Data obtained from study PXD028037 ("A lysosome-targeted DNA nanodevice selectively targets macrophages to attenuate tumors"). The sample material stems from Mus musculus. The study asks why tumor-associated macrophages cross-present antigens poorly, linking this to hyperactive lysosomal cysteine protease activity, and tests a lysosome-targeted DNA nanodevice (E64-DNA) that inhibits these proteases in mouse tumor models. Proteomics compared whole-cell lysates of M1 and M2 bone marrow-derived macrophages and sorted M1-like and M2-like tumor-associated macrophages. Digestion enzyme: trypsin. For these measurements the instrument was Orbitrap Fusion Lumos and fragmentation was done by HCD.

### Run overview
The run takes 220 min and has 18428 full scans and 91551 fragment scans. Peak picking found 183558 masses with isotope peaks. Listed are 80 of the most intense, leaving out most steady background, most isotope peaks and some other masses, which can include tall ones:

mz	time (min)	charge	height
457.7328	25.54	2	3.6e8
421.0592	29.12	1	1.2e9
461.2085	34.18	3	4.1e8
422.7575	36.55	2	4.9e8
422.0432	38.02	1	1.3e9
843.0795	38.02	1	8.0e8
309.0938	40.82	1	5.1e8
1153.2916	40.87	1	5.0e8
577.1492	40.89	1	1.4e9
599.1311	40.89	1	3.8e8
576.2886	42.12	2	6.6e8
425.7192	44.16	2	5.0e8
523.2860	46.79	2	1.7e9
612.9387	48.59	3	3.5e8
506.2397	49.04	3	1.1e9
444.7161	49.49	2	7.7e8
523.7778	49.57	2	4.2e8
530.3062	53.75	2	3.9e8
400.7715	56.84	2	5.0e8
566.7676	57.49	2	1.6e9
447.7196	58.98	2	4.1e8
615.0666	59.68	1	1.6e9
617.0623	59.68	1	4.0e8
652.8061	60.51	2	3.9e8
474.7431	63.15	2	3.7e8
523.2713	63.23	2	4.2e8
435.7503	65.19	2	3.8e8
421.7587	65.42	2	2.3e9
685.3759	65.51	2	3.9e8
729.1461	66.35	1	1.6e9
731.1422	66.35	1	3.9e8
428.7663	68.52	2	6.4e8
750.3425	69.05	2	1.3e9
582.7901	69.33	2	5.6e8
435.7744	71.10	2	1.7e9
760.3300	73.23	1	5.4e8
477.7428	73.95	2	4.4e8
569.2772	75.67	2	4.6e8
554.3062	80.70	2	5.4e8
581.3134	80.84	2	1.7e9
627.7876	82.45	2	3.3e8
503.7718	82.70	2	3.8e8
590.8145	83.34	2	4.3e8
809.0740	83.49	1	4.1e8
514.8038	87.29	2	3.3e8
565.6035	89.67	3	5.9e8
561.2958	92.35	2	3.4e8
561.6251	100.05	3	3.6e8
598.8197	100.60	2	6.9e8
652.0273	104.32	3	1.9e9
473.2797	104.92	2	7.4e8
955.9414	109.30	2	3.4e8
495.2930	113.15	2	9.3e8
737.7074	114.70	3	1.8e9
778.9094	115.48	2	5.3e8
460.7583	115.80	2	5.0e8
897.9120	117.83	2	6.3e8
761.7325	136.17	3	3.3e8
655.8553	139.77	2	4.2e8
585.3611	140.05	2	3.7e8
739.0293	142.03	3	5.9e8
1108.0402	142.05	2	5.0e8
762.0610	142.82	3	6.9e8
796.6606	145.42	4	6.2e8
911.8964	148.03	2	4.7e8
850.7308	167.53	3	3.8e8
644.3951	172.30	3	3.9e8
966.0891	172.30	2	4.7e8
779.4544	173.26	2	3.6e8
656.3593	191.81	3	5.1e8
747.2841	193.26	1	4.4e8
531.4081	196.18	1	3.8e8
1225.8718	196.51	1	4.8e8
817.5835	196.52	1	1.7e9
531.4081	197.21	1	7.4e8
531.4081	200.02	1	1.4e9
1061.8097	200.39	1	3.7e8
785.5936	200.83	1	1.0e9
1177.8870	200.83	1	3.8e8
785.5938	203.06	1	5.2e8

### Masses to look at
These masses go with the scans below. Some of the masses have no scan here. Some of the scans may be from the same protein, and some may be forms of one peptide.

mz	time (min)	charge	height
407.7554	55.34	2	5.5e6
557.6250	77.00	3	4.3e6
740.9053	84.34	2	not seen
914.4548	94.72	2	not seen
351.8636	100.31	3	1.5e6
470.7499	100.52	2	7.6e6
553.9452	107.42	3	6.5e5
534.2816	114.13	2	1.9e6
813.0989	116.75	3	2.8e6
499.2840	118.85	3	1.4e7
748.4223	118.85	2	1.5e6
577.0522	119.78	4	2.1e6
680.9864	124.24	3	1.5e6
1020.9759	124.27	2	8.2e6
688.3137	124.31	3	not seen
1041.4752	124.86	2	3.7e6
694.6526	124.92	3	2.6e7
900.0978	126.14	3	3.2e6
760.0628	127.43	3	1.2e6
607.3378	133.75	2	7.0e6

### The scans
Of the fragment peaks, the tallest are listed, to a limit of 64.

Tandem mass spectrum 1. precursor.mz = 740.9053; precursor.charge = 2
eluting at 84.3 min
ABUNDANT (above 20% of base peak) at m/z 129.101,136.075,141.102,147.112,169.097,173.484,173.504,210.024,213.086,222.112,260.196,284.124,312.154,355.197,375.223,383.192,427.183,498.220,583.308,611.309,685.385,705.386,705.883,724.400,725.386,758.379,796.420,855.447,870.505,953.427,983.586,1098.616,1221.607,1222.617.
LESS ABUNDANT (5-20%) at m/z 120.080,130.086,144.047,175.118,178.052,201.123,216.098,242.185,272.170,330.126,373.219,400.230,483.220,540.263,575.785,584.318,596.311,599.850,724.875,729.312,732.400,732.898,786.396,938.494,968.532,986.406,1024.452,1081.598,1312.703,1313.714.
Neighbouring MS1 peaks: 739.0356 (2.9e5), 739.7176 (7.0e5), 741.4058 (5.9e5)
Sequence: APDVDIKGPNVDIK, probability 0.99
Fragment annotation: 147.112 is y1, 260.196 is y2, 375.223 is y3, 685.385 is y6, 870.505 is y8, 983.586 is y9, 1098.616 is y10, 1312.703 is y12, 705.386 is y13 2+, 169.097 is b2, 284.124 is b3, 383.192 is b4, 498.220 is b5, 611.309 is b6, 796.420 is b8, 1221.607 is b12, 129.101 is y1-H2O, 130.086 is y1-NH3, 242.185 is y2-H2O, 724.400 is y7-H2O, 725.386 is y7-NH3, 1081.598 is y10-NH3, 141.102 is a2, 355.197 is a4, 583.308 is a6, 732.400 is prec-NH3 2+, 213.086 is internal PD, 312.154 is internal PDV, 427.183 is internal PDVD, 540.263 is internal PDVDI, 705.883 is y13 2+ M+1, 732.898 is prec-NH3 2+ M+1, 1222.617 is b12 M+1, 1313.714 is y12 M+1

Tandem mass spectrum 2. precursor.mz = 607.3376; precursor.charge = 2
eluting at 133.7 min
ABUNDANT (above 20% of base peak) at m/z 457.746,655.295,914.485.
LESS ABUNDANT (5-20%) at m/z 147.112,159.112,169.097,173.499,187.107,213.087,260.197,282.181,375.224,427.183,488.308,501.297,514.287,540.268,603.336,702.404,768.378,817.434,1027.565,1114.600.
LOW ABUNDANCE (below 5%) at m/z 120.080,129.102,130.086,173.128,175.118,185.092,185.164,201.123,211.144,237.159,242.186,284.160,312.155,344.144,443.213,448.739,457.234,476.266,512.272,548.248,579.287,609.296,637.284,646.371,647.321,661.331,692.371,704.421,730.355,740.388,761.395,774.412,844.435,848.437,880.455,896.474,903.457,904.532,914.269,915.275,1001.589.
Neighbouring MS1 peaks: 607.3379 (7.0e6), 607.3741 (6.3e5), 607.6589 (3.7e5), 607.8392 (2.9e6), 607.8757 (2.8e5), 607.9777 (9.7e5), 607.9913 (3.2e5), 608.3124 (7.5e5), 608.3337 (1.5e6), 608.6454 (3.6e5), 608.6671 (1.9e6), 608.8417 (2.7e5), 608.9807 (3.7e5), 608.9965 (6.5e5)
Sequence: VSLPDVDLDLK, probability 0.99
Fragment annotation: 147.112 is y1, 260.197 is y2, 375.224 is y3, 488.308 is y4, 603.336 is y5, 702.404 is y6, 817.434 is y7, 914.485 is y8, 457.746 is y8 2+, 1027.565 is y9, 514.287 is y9 2+, 1114.600 is y10, 187.107 is b2, 512.272 is b5, 129.102 is y1-H2O, 130.086 is y1-NH3, 242.186 is y2-H2O, 896.474 is y8-H2O, 448.739 is y8-H2O 2+, 169.097 is b2-H2O, 282.181 is b3-H2O, 159.112 is a2, 173.128 is internal SL-CO, 185.092 is internal PD-CO, 201.123 is internal SL, 211.144 is internal LP, 213.087 is internal PD, 312.155 is internal PDV, 344.144 is internal DLD, 427.183 is internal PDVD, 443.213 is internal DVDL, 540.268 is internal PDVDL, 655.295 is internal PDVDLD
Likely co-fragmented peptide: RFDEILEASDGIMVAR, 3+, precursor 607.98. Ions: 175.118 is y1, 476.266 is y4, 548.248 is b4, 646.371 is y6, 661.331 is b5, 761.395 is y7, 774.412 is b6, 903.457 is b7

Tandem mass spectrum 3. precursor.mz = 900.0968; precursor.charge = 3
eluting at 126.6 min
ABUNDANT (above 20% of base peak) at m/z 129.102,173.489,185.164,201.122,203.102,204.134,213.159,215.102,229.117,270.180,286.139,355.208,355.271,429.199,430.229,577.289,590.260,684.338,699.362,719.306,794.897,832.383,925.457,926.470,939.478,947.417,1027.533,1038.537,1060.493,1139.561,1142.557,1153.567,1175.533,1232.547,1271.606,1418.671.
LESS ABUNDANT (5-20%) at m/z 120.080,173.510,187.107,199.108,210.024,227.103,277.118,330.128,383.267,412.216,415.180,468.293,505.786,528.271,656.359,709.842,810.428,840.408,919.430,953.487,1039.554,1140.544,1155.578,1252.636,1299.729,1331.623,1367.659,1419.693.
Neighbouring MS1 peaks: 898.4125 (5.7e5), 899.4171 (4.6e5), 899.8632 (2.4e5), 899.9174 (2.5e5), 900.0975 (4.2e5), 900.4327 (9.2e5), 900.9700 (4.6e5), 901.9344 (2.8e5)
Sequence: VEGELKGPEVDVDVGDIDIEC(+57.02)PEGK, probability 0.99
Fragment annotation: 204.134 is y2, 430.229 is y4, 590.260 is y5, 719.306 is y6, 832.383 is y7, 947.417 is y8, 1060.493 is y9, 1175.533 is y10, 1232.547 is y11, 1331.623 is y12, 1142.557 is y21 2+, 229.117 is b2, 286.139 is b3, 415.180 is b4, 528.271 is b5, 656.359 is b6, 810.428 is b8, 939.478 is b9, 1038.537 is b10, 1153.567 is b11, 577.289 is b11 2+, 1252.636 is b12, 1367.659 is b13, 684.338 is b13 2+, 129.102 is y1-H2O, 187.107 is y2-NH3, 412.216 is y4-H2O, 201.122 is a2, 199.108 is internal PE-CO, 215.102 is internal VD, 227.103 is internal PE, 330.128 is internal DVD, 429.199 is internal EGEL

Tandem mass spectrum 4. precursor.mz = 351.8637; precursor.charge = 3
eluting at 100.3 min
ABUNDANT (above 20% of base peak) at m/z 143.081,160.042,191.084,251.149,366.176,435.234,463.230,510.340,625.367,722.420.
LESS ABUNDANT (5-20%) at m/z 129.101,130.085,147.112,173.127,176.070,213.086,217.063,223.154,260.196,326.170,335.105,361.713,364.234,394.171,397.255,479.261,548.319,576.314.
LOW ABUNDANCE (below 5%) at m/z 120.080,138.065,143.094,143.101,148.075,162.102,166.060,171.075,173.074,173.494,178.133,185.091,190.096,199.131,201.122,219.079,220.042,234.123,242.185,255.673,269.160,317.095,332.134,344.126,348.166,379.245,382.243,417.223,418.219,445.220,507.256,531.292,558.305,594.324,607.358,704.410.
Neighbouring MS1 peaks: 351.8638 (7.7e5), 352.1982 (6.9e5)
Sequence: ISMPDLHLK, probability 0.99
Fragment annotation: 147.112 is y1, 260.196 is y2, 397.255 is y3, 199.131 is y3 2+, 510.340 is y4, 255.673 is y4 2+, 625.367 is y5, 722.420 is y6, 361.713 is y6 2+, 201.122 is b2, 129.101 is y1-H2O, 130.085 is y1-NH3, 242.185 is y2-H2O, 379.245 is y3-H2O, 607.358 is y5-H2O, 704.410 is y6-H2O, 173.127 is a2, 326.170 is internal PDL, 344.126 is internal MPD, 364.234 is internal LHL, 366.176 is internal DLH, 463.230 is internal PDLH, 479.261 is internal DLHL, 576.314 is internal PDLHL

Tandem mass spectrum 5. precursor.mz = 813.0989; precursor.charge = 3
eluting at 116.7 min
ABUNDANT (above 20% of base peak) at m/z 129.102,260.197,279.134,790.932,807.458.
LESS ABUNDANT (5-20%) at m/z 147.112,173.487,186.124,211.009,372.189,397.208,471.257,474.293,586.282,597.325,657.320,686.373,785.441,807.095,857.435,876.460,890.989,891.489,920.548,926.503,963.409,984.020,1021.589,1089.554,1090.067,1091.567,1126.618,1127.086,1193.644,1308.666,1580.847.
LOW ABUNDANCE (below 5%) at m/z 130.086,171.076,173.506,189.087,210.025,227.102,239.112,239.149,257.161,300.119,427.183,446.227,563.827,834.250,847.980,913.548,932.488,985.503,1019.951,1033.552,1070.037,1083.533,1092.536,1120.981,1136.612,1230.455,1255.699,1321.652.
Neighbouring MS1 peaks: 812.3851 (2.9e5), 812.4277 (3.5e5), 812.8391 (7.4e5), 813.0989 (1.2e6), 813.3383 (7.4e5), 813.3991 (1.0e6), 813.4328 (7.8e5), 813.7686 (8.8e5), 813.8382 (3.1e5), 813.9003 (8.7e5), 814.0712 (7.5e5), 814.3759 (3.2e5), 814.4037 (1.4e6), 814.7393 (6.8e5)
Sequence: GKADVDASLPEVEGGVKVPDVDIK, probability 0.99
Fragment annotation: 147.112 is y1, 260.197 is y2, 474.293 is y4, 686.373 is y6, 785.441 is y7, 563.827 is y11 2+, 1255.699 is y12, 1580.847 is y15, 790.932 is y15 2+, 890.989 is y17 2+, 926.503 is y18 2+, 984.020 is y19 2+, 1033.552 is y20 2+, 186.124 is b2, 257.161 is b3, 372.189 is b4, 471.257 is b5, 586.282 is b6, 657.320 is b7, 857.435 is b9, 1083.533 is b11, 876.460 is b18 2+, 1089.554 is b22 2+, 129.102 is y1-H2O, 130.086 is y1-NH3, 239.149 is b3-H2O, 807.095 is prec-H2O 3+, 427.183 is internal PDVD, 891.489 is y17 2+ M+1

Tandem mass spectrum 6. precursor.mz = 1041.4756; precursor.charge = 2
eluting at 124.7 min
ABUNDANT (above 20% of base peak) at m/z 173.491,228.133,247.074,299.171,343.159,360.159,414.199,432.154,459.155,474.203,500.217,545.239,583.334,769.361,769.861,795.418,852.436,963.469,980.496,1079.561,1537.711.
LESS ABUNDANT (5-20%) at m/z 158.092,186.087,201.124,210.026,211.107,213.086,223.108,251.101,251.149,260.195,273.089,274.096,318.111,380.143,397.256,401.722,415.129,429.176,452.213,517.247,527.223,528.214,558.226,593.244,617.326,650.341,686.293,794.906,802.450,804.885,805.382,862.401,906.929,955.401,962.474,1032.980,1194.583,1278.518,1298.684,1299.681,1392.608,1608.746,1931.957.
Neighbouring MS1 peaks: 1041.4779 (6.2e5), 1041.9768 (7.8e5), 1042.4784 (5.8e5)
Sequence: MDINAPDMDVQGPDWHLK, probability 0.99
Fragment annotation: 260.195 is y2, 397.256 is y3, 583.334 is y4, 795.418 is y6, 852.436 is y7, 980.496 is y8, 1079.561 is y9, 1194.583 is y10, 1537.711 is y13, 769.361 is y13 2+, 1608.746 is y14, 804.885 is y14 2+, 247.074 is b2, 360.159 is b3, 474.203 is b4, 545.239 is b5, 962.474 is y8-H2O, 963.469 is y8-NH3, 527.223 is b5-H2O, 528.214 is b5-NH3, 517.247 is a5, 158.092 is internal NA-CO, 186.087 is internal NA, 213.086 is internal PD, 228.133 is internal IN, 251.149 is internal HL, 299.171 is internal INA, 343.159 is internal DIN, 414.199 is internal DINA, 459.155 is internal PDMD, 558.226 is internal PDMDV, 769.861 is y13 2+ M+1, 805.382 is y14 2+ M+1

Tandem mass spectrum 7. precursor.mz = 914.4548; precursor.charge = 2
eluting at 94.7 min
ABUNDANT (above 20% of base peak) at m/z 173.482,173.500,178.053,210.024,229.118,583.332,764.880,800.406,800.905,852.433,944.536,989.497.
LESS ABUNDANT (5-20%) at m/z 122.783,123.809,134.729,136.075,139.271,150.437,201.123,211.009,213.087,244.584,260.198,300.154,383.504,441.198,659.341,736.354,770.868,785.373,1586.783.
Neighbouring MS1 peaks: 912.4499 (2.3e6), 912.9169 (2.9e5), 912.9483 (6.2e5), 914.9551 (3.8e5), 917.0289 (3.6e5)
Sequence: VEAPDVEVHGPDWHLK, probability 0.90
Fragment annotation: 260.198 is y2, 583.332 is y4, 852.433 is y7, 989.497 is y8, 764.880 is y13 2+, 800.406 is y14 2+, 229.118 is b2, 300.154 is b3, 201.123 is a2, 441.198 is internal PDVE, 800.905 is y14 2+ M+1

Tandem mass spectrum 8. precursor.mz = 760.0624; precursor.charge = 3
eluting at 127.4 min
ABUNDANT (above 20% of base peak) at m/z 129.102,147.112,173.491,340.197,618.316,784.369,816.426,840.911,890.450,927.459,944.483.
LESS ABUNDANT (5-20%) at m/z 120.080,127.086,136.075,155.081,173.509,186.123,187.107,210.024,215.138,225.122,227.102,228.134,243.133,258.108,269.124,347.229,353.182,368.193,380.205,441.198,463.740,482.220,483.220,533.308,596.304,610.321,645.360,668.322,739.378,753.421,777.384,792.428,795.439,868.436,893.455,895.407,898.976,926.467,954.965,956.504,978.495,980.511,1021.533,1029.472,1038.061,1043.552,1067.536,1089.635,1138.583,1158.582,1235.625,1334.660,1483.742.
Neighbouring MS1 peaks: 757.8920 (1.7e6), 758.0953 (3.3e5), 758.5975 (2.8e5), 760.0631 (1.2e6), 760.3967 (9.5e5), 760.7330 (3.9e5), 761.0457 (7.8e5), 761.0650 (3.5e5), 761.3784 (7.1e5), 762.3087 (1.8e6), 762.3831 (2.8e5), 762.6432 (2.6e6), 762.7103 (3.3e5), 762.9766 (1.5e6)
Sequence: GPNVDIKAPEVDVQGPEWSLK, probability 0.99
Fragment annotation: 147.112 is y1, 347.229 is y3, 533.308 is y4, 380.205 is y6 2+, 816.426 is y7, 944.483 is y8, 1043.552 is y9, 1158.582 is y10, 1483.742 is y13, 155.081 is b2, 269.124 is b3, 368.193 is b4, 483.220 is b5, 596.304 is b6, 795.439 is b8, 1021.533 is b10, 1235.625 is b12, 618.316 is b12 2+, 129.102 is y1-H2O, 926.467 is y8-H2O, 927.459 is y8-NH3, 463.740 is y8-H2O 2+, 127.086 is a2, 340.197 is a4, 227.102 is internal PE, 228.134 is internal VQ, 441.198 is internal PEVD, 668.322 is internal PEVDVQ
Likely co-fragmented peptide: AALQENEC(+57.02)LLASSTFAQAEVK, 3+, precursor 760.71. Ions: 645.360 is y6, 792.428 is y7, 980.511 is y9, 1029.472 is b9, 1067.536 is y10

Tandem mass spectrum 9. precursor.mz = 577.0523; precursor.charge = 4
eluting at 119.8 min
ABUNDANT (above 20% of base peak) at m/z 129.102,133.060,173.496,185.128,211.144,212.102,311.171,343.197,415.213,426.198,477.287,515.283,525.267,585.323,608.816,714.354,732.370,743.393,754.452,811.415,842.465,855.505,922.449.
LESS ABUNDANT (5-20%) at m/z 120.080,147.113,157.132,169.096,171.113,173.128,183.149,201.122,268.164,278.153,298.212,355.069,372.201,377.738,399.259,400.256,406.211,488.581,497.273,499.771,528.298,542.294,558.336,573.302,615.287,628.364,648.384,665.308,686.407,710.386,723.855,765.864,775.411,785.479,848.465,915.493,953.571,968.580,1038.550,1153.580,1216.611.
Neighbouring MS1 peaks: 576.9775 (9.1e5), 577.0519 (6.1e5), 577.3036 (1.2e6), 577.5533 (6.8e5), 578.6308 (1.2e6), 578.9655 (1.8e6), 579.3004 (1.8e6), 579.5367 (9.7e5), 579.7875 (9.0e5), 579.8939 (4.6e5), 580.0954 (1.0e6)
Sequence: SAKLDIDVPNVDVQGPELHMK, probability 0.99
Fragment annotation: 147.113 is y1, 278.153 is y2, 415.213 is y3, 528.298 is y4, 811.415 is y7, 406.211 is y7 2+, 1038.550 is y9, 1153.580 is y10, 732.370 is y13 2+, 488.581 is y13 3+, 400.256 is b4, 515.283 is b5, 628.364 is b6, 743.393 is b7, 372.201 is b7 2+, 842.465 is b8, 129.102 is y1-H2O, 922.449 is y8-NH3, 723.855 is y13-NH3 2+, 497.273 is b5-H2O, 311.171 is internal VPN, 426.198 is internal DVPN, 525.267 is internal PNVDV

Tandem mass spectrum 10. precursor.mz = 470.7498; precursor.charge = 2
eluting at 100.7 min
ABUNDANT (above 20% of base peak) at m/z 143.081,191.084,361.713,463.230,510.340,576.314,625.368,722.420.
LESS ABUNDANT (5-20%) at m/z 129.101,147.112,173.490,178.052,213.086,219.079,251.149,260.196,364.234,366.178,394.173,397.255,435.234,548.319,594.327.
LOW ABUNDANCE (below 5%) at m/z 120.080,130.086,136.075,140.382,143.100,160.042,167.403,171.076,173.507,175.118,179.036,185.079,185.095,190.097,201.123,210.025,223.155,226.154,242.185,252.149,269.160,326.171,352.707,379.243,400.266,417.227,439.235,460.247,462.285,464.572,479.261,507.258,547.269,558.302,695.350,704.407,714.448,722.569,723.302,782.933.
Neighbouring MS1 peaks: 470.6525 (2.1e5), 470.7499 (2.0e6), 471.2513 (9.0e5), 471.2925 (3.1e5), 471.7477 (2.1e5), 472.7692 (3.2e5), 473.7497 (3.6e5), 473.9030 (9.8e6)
Relative to scan 4, this peptide measures about 113.08 Da lighter. Shared peaks include that scan's y1, y2, y3, y4, y5, y6 and y6 2+.
Sequence: SMPDLHLK, probability 0.99
Fragment annotation: 147.112 is y1, 260.196 is y2, 397.255 is y3, 510.340 is y4, 625.368 is y5, 722.420 is y6, 361.713 is y6 2+, 219.079 is b2, 129.101 is y1-H2O, 130.086 is y1-NH3, 242.185 is y2-H2O, 379.243 is y3-H2O, 704.407 is y6-H2O, 352.707 is y6-H2O 2+, 191.084 is a2, 213.086 is internal PD, 223.155 is internal LH-CO, 251.149 is internal LH, 326.171 is internal PDL, 364.234 is internal LHL, 366.178 is internal DLH, 463.230 is internal PDLH, 479.261 is internal DLHL, 576.314 is internal PDLHL

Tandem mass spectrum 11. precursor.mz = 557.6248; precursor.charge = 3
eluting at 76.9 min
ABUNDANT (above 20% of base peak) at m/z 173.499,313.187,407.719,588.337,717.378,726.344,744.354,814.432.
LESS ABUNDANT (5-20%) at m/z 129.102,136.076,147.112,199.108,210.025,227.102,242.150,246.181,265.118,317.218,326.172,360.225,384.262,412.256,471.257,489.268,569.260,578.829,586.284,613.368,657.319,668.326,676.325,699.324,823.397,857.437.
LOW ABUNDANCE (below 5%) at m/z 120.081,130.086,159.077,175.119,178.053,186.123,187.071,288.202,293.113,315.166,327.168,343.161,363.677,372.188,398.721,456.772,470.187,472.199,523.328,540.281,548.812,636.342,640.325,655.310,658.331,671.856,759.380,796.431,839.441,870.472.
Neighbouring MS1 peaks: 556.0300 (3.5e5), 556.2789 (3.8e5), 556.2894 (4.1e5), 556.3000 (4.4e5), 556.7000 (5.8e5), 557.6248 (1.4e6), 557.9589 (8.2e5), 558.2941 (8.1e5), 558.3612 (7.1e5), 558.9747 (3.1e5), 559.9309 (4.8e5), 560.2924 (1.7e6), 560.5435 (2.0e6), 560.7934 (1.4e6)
Against scan 5, this peptide measures about 766.42 Da lighter. Shared peaks include scan 5's b2, b4, b5, b6, b7, b9 and y1. Shifted by that mass, divided by the ion's charge: that scan's y12 to 489.268 (y5 here), y15 to 814.432 (y8 here), y15 2+ to 407.719 (y8 2+ here).
Sequence: GKADVDASLPEVEGGVK, probability 0.99
Fragment annotation: 147.112 is y1, 246.181 is y2, 360.225 is y4, 489.268 is y5, 588.337 is y6, 717.378 is y7, 814.432 is y8, 407.719 is y8 2+, 186.123 is b2, 372.188 is b4, 471.257 is b5, 586.284 is b6, 657.319 is b7, 744.354 is b8, 857.437 is b9, 129.102 is y1-H2O, 130.086 is y1-NH3, 120.081 is b3-H2O 2+, 569.260 is b6-NH3, 726.344 is b8-H2O, 363.677 is b8-H2O 2+, 676.325 is b14-NH3 2+, 159.077 is internal AS, 187.071 is internal AD, 199.108 is internal PE-CO, 227.102 is internal PE, 315.166 is internal KAD, 326.172 is internal PEV, 343.161 is internal VEGG

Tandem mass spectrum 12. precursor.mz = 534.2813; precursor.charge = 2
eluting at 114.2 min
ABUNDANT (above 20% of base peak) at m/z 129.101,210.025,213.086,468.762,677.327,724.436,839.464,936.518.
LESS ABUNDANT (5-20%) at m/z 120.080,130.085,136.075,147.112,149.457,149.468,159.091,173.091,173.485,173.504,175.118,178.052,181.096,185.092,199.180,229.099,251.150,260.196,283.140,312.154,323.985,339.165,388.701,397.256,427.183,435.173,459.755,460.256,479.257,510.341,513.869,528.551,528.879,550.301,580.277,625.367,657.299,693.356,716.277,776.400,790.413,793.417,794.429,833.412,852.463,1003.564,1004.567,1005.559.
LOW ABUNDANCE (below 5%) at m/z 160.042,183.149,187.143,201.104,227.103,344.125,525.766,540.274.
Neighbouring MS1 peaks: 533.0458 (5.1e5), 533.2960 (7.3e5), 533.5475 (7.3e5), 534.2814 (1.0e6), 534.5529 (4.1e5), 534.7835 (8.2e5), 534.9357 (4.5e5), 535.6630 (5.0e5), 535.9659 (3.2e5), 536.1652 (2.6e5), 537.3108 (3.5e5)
Sequence: MPDVDLHIK, probability 0.50; MPDVDLHLK, probability 0.50
The I/L forms fit the peaks equally well.
Fragment annotation, assuming the first: 147.112 is y1, 260.196 is y2, 397.256 is y3, 510.341 is y4, 625.367 is y5, 724.436 is y6, 839.464 is y7, 936.518 is y8, 468.762 is y8 2+, 229.099 is b2, 344.125 is b3, 129.101 is y1-H2O, 130.085 is y1-NH3, 459.755 is y8-H2O 2+, 201.104 is a2, 525.766 is prec-NH3 2+, 185.092 is internal PD-CO, 213.086 is internal PD, 251.150 is internal LH, 312.154 is internal PDV, 427.183 is internal PDVD, 677.327 is internal PDVDLH, 460.256 is y8-H2O 2+ M+1

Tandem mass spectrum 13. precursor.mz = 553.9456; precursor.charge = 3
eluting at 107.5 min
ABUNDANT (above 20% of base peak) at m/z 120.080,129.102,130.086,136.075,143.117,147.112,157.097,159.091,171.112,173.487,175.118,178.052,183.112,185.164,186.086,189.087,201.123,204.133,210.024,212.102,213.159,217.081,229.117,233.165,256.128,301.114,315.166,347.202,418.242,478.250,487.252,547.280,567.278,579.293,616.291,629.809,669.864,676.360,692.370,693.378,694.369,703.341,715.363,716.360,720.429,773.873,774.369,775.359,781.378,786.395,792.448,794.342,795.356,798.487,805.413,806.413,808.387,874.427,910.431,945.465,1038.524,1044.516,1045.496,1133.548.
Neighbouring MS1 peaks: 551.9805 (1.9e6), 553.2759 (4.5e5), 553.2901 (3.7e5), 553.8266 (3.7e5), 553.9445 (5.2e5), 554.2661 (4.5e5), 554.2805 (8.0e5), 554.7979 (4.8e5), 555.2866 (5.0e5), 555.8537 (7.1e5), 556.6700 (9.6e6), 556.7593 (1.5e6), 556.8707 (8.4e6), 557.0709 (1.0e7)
Sequence: LDANIPEVAVEGPEGK + a sodium ion in place of a proton (+21.982 Da) (site open), probability 0.90
Fragment annotation: 147.112 is y1, 204.133 is y2, 487.252 is y5, 616.291 is y6, 715.363 is y7, 786.395 is y8, 1133.548 is y11, 567.278 is y11 2+, 716.360 is y14 2+, 773.873 is y15 2+, 229.117 is b2, 775.359 is b7, 874.427 is b8, 945.465 is b9, 1044.516 is b10, 129.102 is y1-H2O, 130.086 is y1-NH3, 315.166 is y3-H2O, 201.123 is a2, 301.114 is internal DAN, 774.369 is y15 2+ M+1

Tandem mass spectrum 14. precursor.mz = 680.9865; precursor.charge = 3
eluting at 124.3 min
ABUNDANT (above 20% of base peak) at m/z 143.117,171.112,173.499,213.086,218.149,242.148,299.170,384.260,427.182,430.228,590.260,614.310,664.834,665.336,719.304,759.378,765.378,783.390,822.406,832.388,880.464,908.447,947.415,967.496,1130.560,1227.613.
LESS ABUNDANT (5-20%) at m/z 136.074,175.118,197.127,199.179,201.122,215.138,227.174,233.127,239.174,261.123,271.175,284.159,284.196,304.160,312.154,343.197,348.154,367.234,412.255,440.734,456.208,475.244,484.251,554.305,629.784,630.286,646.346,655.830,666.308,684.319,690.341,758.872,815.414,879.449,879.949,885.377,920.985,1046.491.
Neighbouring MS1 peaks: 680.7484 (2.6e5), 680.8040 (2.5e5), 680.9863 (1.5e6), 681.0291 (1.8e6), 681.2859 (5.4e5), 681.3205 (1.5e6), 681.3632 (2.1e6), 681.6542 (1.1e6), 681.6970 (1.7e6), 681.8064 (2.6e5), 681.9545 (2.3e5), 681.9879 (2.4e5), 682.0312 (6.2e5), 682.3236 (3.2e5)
Sequence: GPSVDVEVPDVDLEC(+57.02)PDAK, probability 0.99
Fragment annotation: 218.149 is y2, 430.228 is y4, 590.260 is y5, 719.304 is y6, 832.388 is y7, 947.415 is y8, 1046.491 is y9, 629.784 is y11 2+, 456.208 is b5, 684.319 is b7, 783.390 is b8, 201.122 is y2-NH3, 666.308 is b7-H2O, 765.378 is b8-H2O, 284.159 is internal PSV, 312.154 is internal VPD, 427.182 is internal PDVD, 630.286 is y11 2+ M+1
Likely co-fragmented peptide: GLLGALTSTPYSPTQHLER, 3+, precursor 681.03. Ions: 171.112 is b2, 175.118 is y1, 284.196 is b3, 304.160 is y2, 412.255 is b5, 554.305 is y4, 880.464 is y7, 967.496 is y8, 1130.560 is y9, 1227.613 is y10

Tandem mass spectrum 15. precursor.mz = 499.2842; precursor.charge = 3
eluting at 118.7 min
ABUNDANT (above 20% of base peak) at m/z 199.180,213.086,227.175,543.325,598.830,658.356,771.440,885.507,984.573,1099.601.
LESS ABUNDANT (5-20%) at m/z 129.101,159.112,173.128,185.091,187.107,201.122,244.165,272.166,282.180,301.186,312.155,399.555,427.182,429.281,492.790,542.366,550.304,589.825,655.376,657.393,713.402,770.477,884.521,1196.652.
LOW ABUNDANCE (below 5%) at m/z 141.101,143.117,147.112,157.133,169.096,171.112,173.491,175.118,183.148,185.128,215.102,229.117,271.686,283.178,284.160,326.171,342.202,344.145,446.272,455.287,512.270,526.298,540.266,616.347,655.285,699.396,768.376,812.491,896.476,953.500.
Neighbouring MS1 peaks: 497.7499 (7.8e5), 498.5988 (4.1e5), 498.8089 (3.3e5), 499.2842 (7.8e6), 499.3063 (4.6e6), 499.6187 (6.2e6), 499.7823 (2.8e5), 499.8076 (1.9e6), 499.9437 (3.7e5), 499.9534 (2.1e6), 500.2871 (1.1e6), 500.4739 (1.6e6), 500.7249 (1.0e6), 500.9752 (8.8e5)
Compared with scan 2, the neutral mass is about 282.17 Da heavier. Recurring here: that scan's b2, b5 and y1. Moved by the same mass: scan 2's y2 to 542.366 (y5 here), y3 to 657.393 (y6 here), y4 to 770.477 (y7 here), y5 to 885.507 (y8 here), y6 to 984.573 (y9 here).
Sequence: VSLPDVDLDLKGPK, probability 0.99
Fragment annotation: 147.112 is y1, 244.165 is y2, 301.186 is y3, 429.281 is y4, 542.366 is y5, 271.686 is y5 2+, 657.393 is y6, 770.477 is y7, 885.507 is y8, 984.573 is y9, 492.790 is y9 2+, 1099.601 is y10, 550.304 is y10 2+, 1196.652 is y11, 598.830 is y11 2+, 399.555 is y11 3+, 655.376 is y12 2+, 187.107 is b2, 512.270 is b5, 129.101 is y1-H2O, 283.178 is y3-H2O, 284.160 is y3-NH3, 169.096 is b2-H2O, 282.180 is b3-H2O, 589.825 is b11-NH3 2+, 159.112 is a2, 173.128 is internal SL-CO, 185.091 is internal PD-CO, 201.122 is internal SL, 213.086 is internal PD, 215.102 is internal DV, 229.117 is internal DL, 312.155 is internal PDV, 326.171 is internal LPD, 342.202 is internal LDL, 344.145 is internal DLD, 427.182 is internal PDVD, 540.266 is internal PDVDL
Likely co-fragmented peptide: LLIDPASLR, 2+, precursor 499.31. Ions: 175.118 is y1, 227.175 is b2, 446.272 is y4, 455.287 is b4, 543.325 is y5, 658.356 is y6, 771.440 is y7, 884.521 is y8

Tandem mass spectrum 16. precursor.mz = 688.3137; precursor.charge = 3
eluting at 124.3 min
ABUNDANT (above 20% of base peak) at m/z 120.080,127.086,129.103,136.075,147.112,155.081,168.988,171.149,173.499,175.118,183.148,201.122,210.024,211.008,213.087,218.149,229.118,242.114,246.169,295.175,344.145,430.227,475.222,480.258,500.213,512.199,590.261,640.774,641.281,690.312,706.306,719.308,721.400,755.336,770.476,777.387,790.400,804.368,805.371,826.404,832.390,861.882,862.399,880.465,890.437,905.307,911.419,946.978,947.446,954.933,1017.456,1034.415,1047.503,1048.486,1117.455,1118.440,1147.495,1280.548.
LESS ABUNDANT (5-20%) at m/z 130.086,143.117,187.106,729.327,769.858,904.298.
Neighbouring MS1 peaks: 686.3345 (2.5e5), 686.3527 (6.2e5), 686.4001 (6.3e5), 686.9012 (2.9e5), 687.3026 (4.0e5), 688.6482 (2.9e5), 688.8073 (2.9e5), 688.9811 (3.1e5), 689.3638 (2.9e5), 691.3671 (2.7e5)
Relative to scan 14, this peptide measures about 21.98 Da heavier. Recurring here: scan 14's y2, y4, y5, y6 and y7. Moved by the same mass, divided by the ion's charge: scan 14's y11 2+ to 640.774.
Sequence: GPSVDVEVPDVDLEC(+57.02)PDAK and a sodium ion in place of a proton (+21.982 Da), position not fixed by the fragments, probability 0.90
Fragment annotation: 147.112 is y1, 218.149 is y2, 430.227 is y4, 590.261 is y5, 719.308 is y6, 832.390 is y7, 1280.548 is y11, 640.774 is y11 2+, 690.312 is y12 2+, 804.368 is y14 2+, 861.882 is y15 2+, 911.419 is y16 2+, 954.933 is y17 2+, 155.081 is b2, 242.114 is b3, 1017.456 is b10, 129.103 is y1-H2O, 130.086 is y1-NH3, 201.122 is y2-NH3, 127.086 is a2, 344.145 is internal DVE, 641.281 is y11 2+ M+1

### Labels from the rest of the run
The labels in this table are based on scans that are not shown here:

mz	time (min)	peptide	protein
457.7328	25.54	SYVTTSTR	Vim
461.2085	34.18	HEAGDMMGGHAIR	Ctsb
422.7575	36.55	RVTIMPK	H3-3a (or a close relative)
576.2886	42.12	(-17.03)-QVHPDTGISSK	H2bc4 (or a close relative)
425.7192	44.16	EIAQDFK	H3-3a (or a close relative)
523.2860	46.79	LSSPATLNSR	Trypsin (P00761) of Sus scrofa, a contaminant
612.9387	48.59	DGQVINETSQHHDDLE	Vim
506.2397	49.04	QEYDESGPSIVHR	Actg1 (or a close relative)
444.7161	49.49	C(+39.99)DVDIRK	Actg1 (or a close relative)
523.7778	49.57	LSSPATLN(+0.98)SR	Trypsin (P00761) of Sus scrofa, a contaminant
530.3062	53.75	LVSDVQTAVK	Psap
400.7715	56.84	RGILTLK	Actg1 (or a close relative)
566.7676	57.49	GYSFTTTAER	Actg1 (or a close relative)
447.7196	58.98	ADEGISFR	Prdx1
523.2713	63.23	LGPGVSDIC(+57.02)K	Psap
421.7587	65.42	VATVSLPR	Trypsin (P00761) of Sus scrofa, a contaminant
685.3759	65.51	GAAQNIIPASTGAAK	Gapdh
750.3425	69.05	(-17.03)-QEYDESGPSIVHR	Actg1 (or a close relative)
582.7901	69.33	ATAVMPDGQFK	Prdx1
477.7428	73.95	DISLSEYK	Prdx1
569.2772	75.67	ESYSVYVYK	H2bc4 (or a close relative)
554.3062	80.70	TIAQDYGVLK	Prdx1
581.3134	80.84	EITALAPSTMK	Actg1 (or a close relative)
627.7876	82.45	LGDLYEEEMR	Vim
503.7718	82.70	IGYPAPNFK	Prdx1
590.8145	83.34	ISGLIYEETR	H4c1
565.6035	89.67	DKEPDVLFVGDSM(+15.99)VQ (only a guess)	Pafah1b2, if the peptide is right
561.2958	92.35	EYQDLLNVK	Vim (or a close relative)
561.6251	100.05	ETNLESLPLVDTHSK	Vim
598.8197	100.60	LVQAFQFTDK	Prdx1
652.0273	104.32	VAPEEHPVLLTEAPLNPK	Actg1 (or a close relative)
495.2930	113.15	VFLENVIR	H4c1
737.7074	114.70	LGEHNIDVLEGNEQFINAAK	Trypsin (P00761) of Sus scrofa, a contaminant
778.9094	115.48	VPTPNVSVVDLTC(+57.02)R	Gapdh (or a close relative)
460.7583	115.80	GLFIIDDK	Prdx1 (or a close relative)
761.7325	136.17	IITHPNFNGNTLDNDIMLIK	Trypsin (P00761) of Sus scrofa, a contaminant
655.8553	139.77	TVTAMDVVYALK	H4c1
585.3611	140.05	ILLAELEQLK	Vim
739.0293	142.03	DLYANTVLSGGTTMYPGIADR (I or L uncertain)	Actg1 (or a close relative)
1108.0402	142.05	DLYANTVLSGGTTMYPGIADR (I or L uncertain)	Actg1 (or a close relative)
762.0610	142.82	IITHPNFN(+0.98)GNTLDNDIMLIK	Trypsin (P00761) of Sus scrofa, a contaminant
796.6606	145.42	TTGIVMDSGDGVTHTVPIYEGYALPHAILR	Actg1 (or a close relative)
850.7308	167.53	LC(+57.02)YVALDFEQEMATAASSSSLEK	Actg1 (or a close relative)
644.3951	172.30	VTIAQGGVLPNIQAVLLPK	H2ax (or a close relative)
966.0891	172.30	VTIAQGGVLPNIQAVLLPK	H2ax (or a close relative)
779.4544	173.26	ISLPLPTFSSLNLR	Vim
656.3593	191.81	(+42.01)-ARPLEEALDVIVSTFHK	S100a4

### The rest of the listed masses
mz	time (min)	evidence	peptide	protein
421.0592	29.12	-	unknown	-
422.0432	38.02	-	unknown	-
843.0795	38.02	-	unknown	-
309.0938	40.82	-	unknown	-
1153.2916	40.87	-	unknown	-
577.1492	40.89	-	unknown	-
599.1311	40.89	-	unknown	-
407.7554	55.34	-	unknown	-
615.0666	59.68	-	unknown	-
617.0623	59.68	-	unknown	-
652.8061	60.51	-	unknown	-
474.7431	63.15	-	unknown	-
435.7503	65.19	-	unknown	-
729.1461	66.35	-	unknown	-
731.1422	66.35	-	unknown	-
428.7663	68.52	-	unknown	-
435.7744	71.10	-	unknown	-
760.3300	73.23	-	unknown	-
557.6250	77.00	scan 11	GKADVDASLPEVEGGVK	Ahnak
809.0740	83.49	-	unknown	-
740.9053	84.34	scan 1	APDVDIKGPNVDIK	Ahnak
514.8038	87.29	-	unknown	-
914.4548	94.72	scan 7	VEAPDVEVHGPDWHLK	Ahnak
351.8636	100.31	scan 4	ISMPDLHLK	Ahnak
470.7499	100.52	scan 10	SMPDLHLK	Ahnak
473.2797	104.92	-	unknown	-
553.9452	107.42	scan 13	LDANIPEVAVEGPEGK + a sodium ion in place of a proton (+21.982 Da) (site open)	Ahnak
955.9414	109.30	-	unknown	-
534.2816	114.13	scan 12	MPDVDLHIK (I or L uncertain)	Ahnak
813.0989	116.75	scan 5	GKADVDASLPEVEGGVKVPDVDIK	Ahnak
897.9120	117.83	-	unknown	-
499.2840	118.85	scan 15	VSLPDVDLDLKGPK	Ahnak
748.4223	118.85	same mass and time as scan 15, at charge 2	VSLPDVDLDLKGPK	Ahnak
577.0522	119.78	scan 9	SAKLDIDVPNVDVQGPELHMK	Ahnak
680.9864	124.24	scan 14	GPSVDVEVPDVDLEC(+57.02)PDAK	Ahnak
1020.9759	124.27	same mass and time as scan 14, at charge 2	GPSVDVEVPDVDLEC(+57.02)PDAK	Ahnak
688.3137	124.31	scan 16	GPSVDVEVPDVDLEC(+57.02)PDAK with a sodium ion in place of a proton (+21.982 Da) (unlocalised)	Ahnak
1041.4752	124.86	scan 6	MDINAPDMDVQGPDWHLK	Ahnak
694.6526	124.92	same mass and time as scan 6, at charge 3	MDINAPDMDVQGPDWHLK	Ahnak
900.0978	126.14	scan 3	VEGELKGPEVDVDVGDIDIEC(+57.02)PEGK	Ahnak
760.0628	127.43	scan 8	GPNVDIKAPEVDVQGPEWSLK	Ahnak
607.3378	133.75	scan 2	VSLPDVDLDLK	Ahnak
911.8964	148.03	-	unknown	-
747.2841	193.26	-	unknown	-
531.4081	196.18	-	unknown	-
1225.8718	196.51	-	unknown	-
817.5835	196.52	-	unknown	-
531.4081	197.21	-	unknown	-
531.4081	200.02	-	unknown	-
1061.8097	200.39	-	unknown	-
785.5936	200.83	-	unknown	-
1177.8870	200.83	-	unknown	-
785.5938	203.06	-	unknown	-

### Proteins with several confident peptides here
- Scans 1, 2, 3, 4, 5, 6, 7, 8, 9, 10, 11, 12, 13, 14, 15 and 16: 15 peptides of AHNAK nucleoprotein (Ahnak, E9Q616). These scans cover residues 700-708, 855-875, 1066-1079, 1097-1124, 1320-1328, 1359-1376, 1460-1483, 1613-1628, 1723-1747, 1998-2016 and 2337-2352 of its 5656 residues.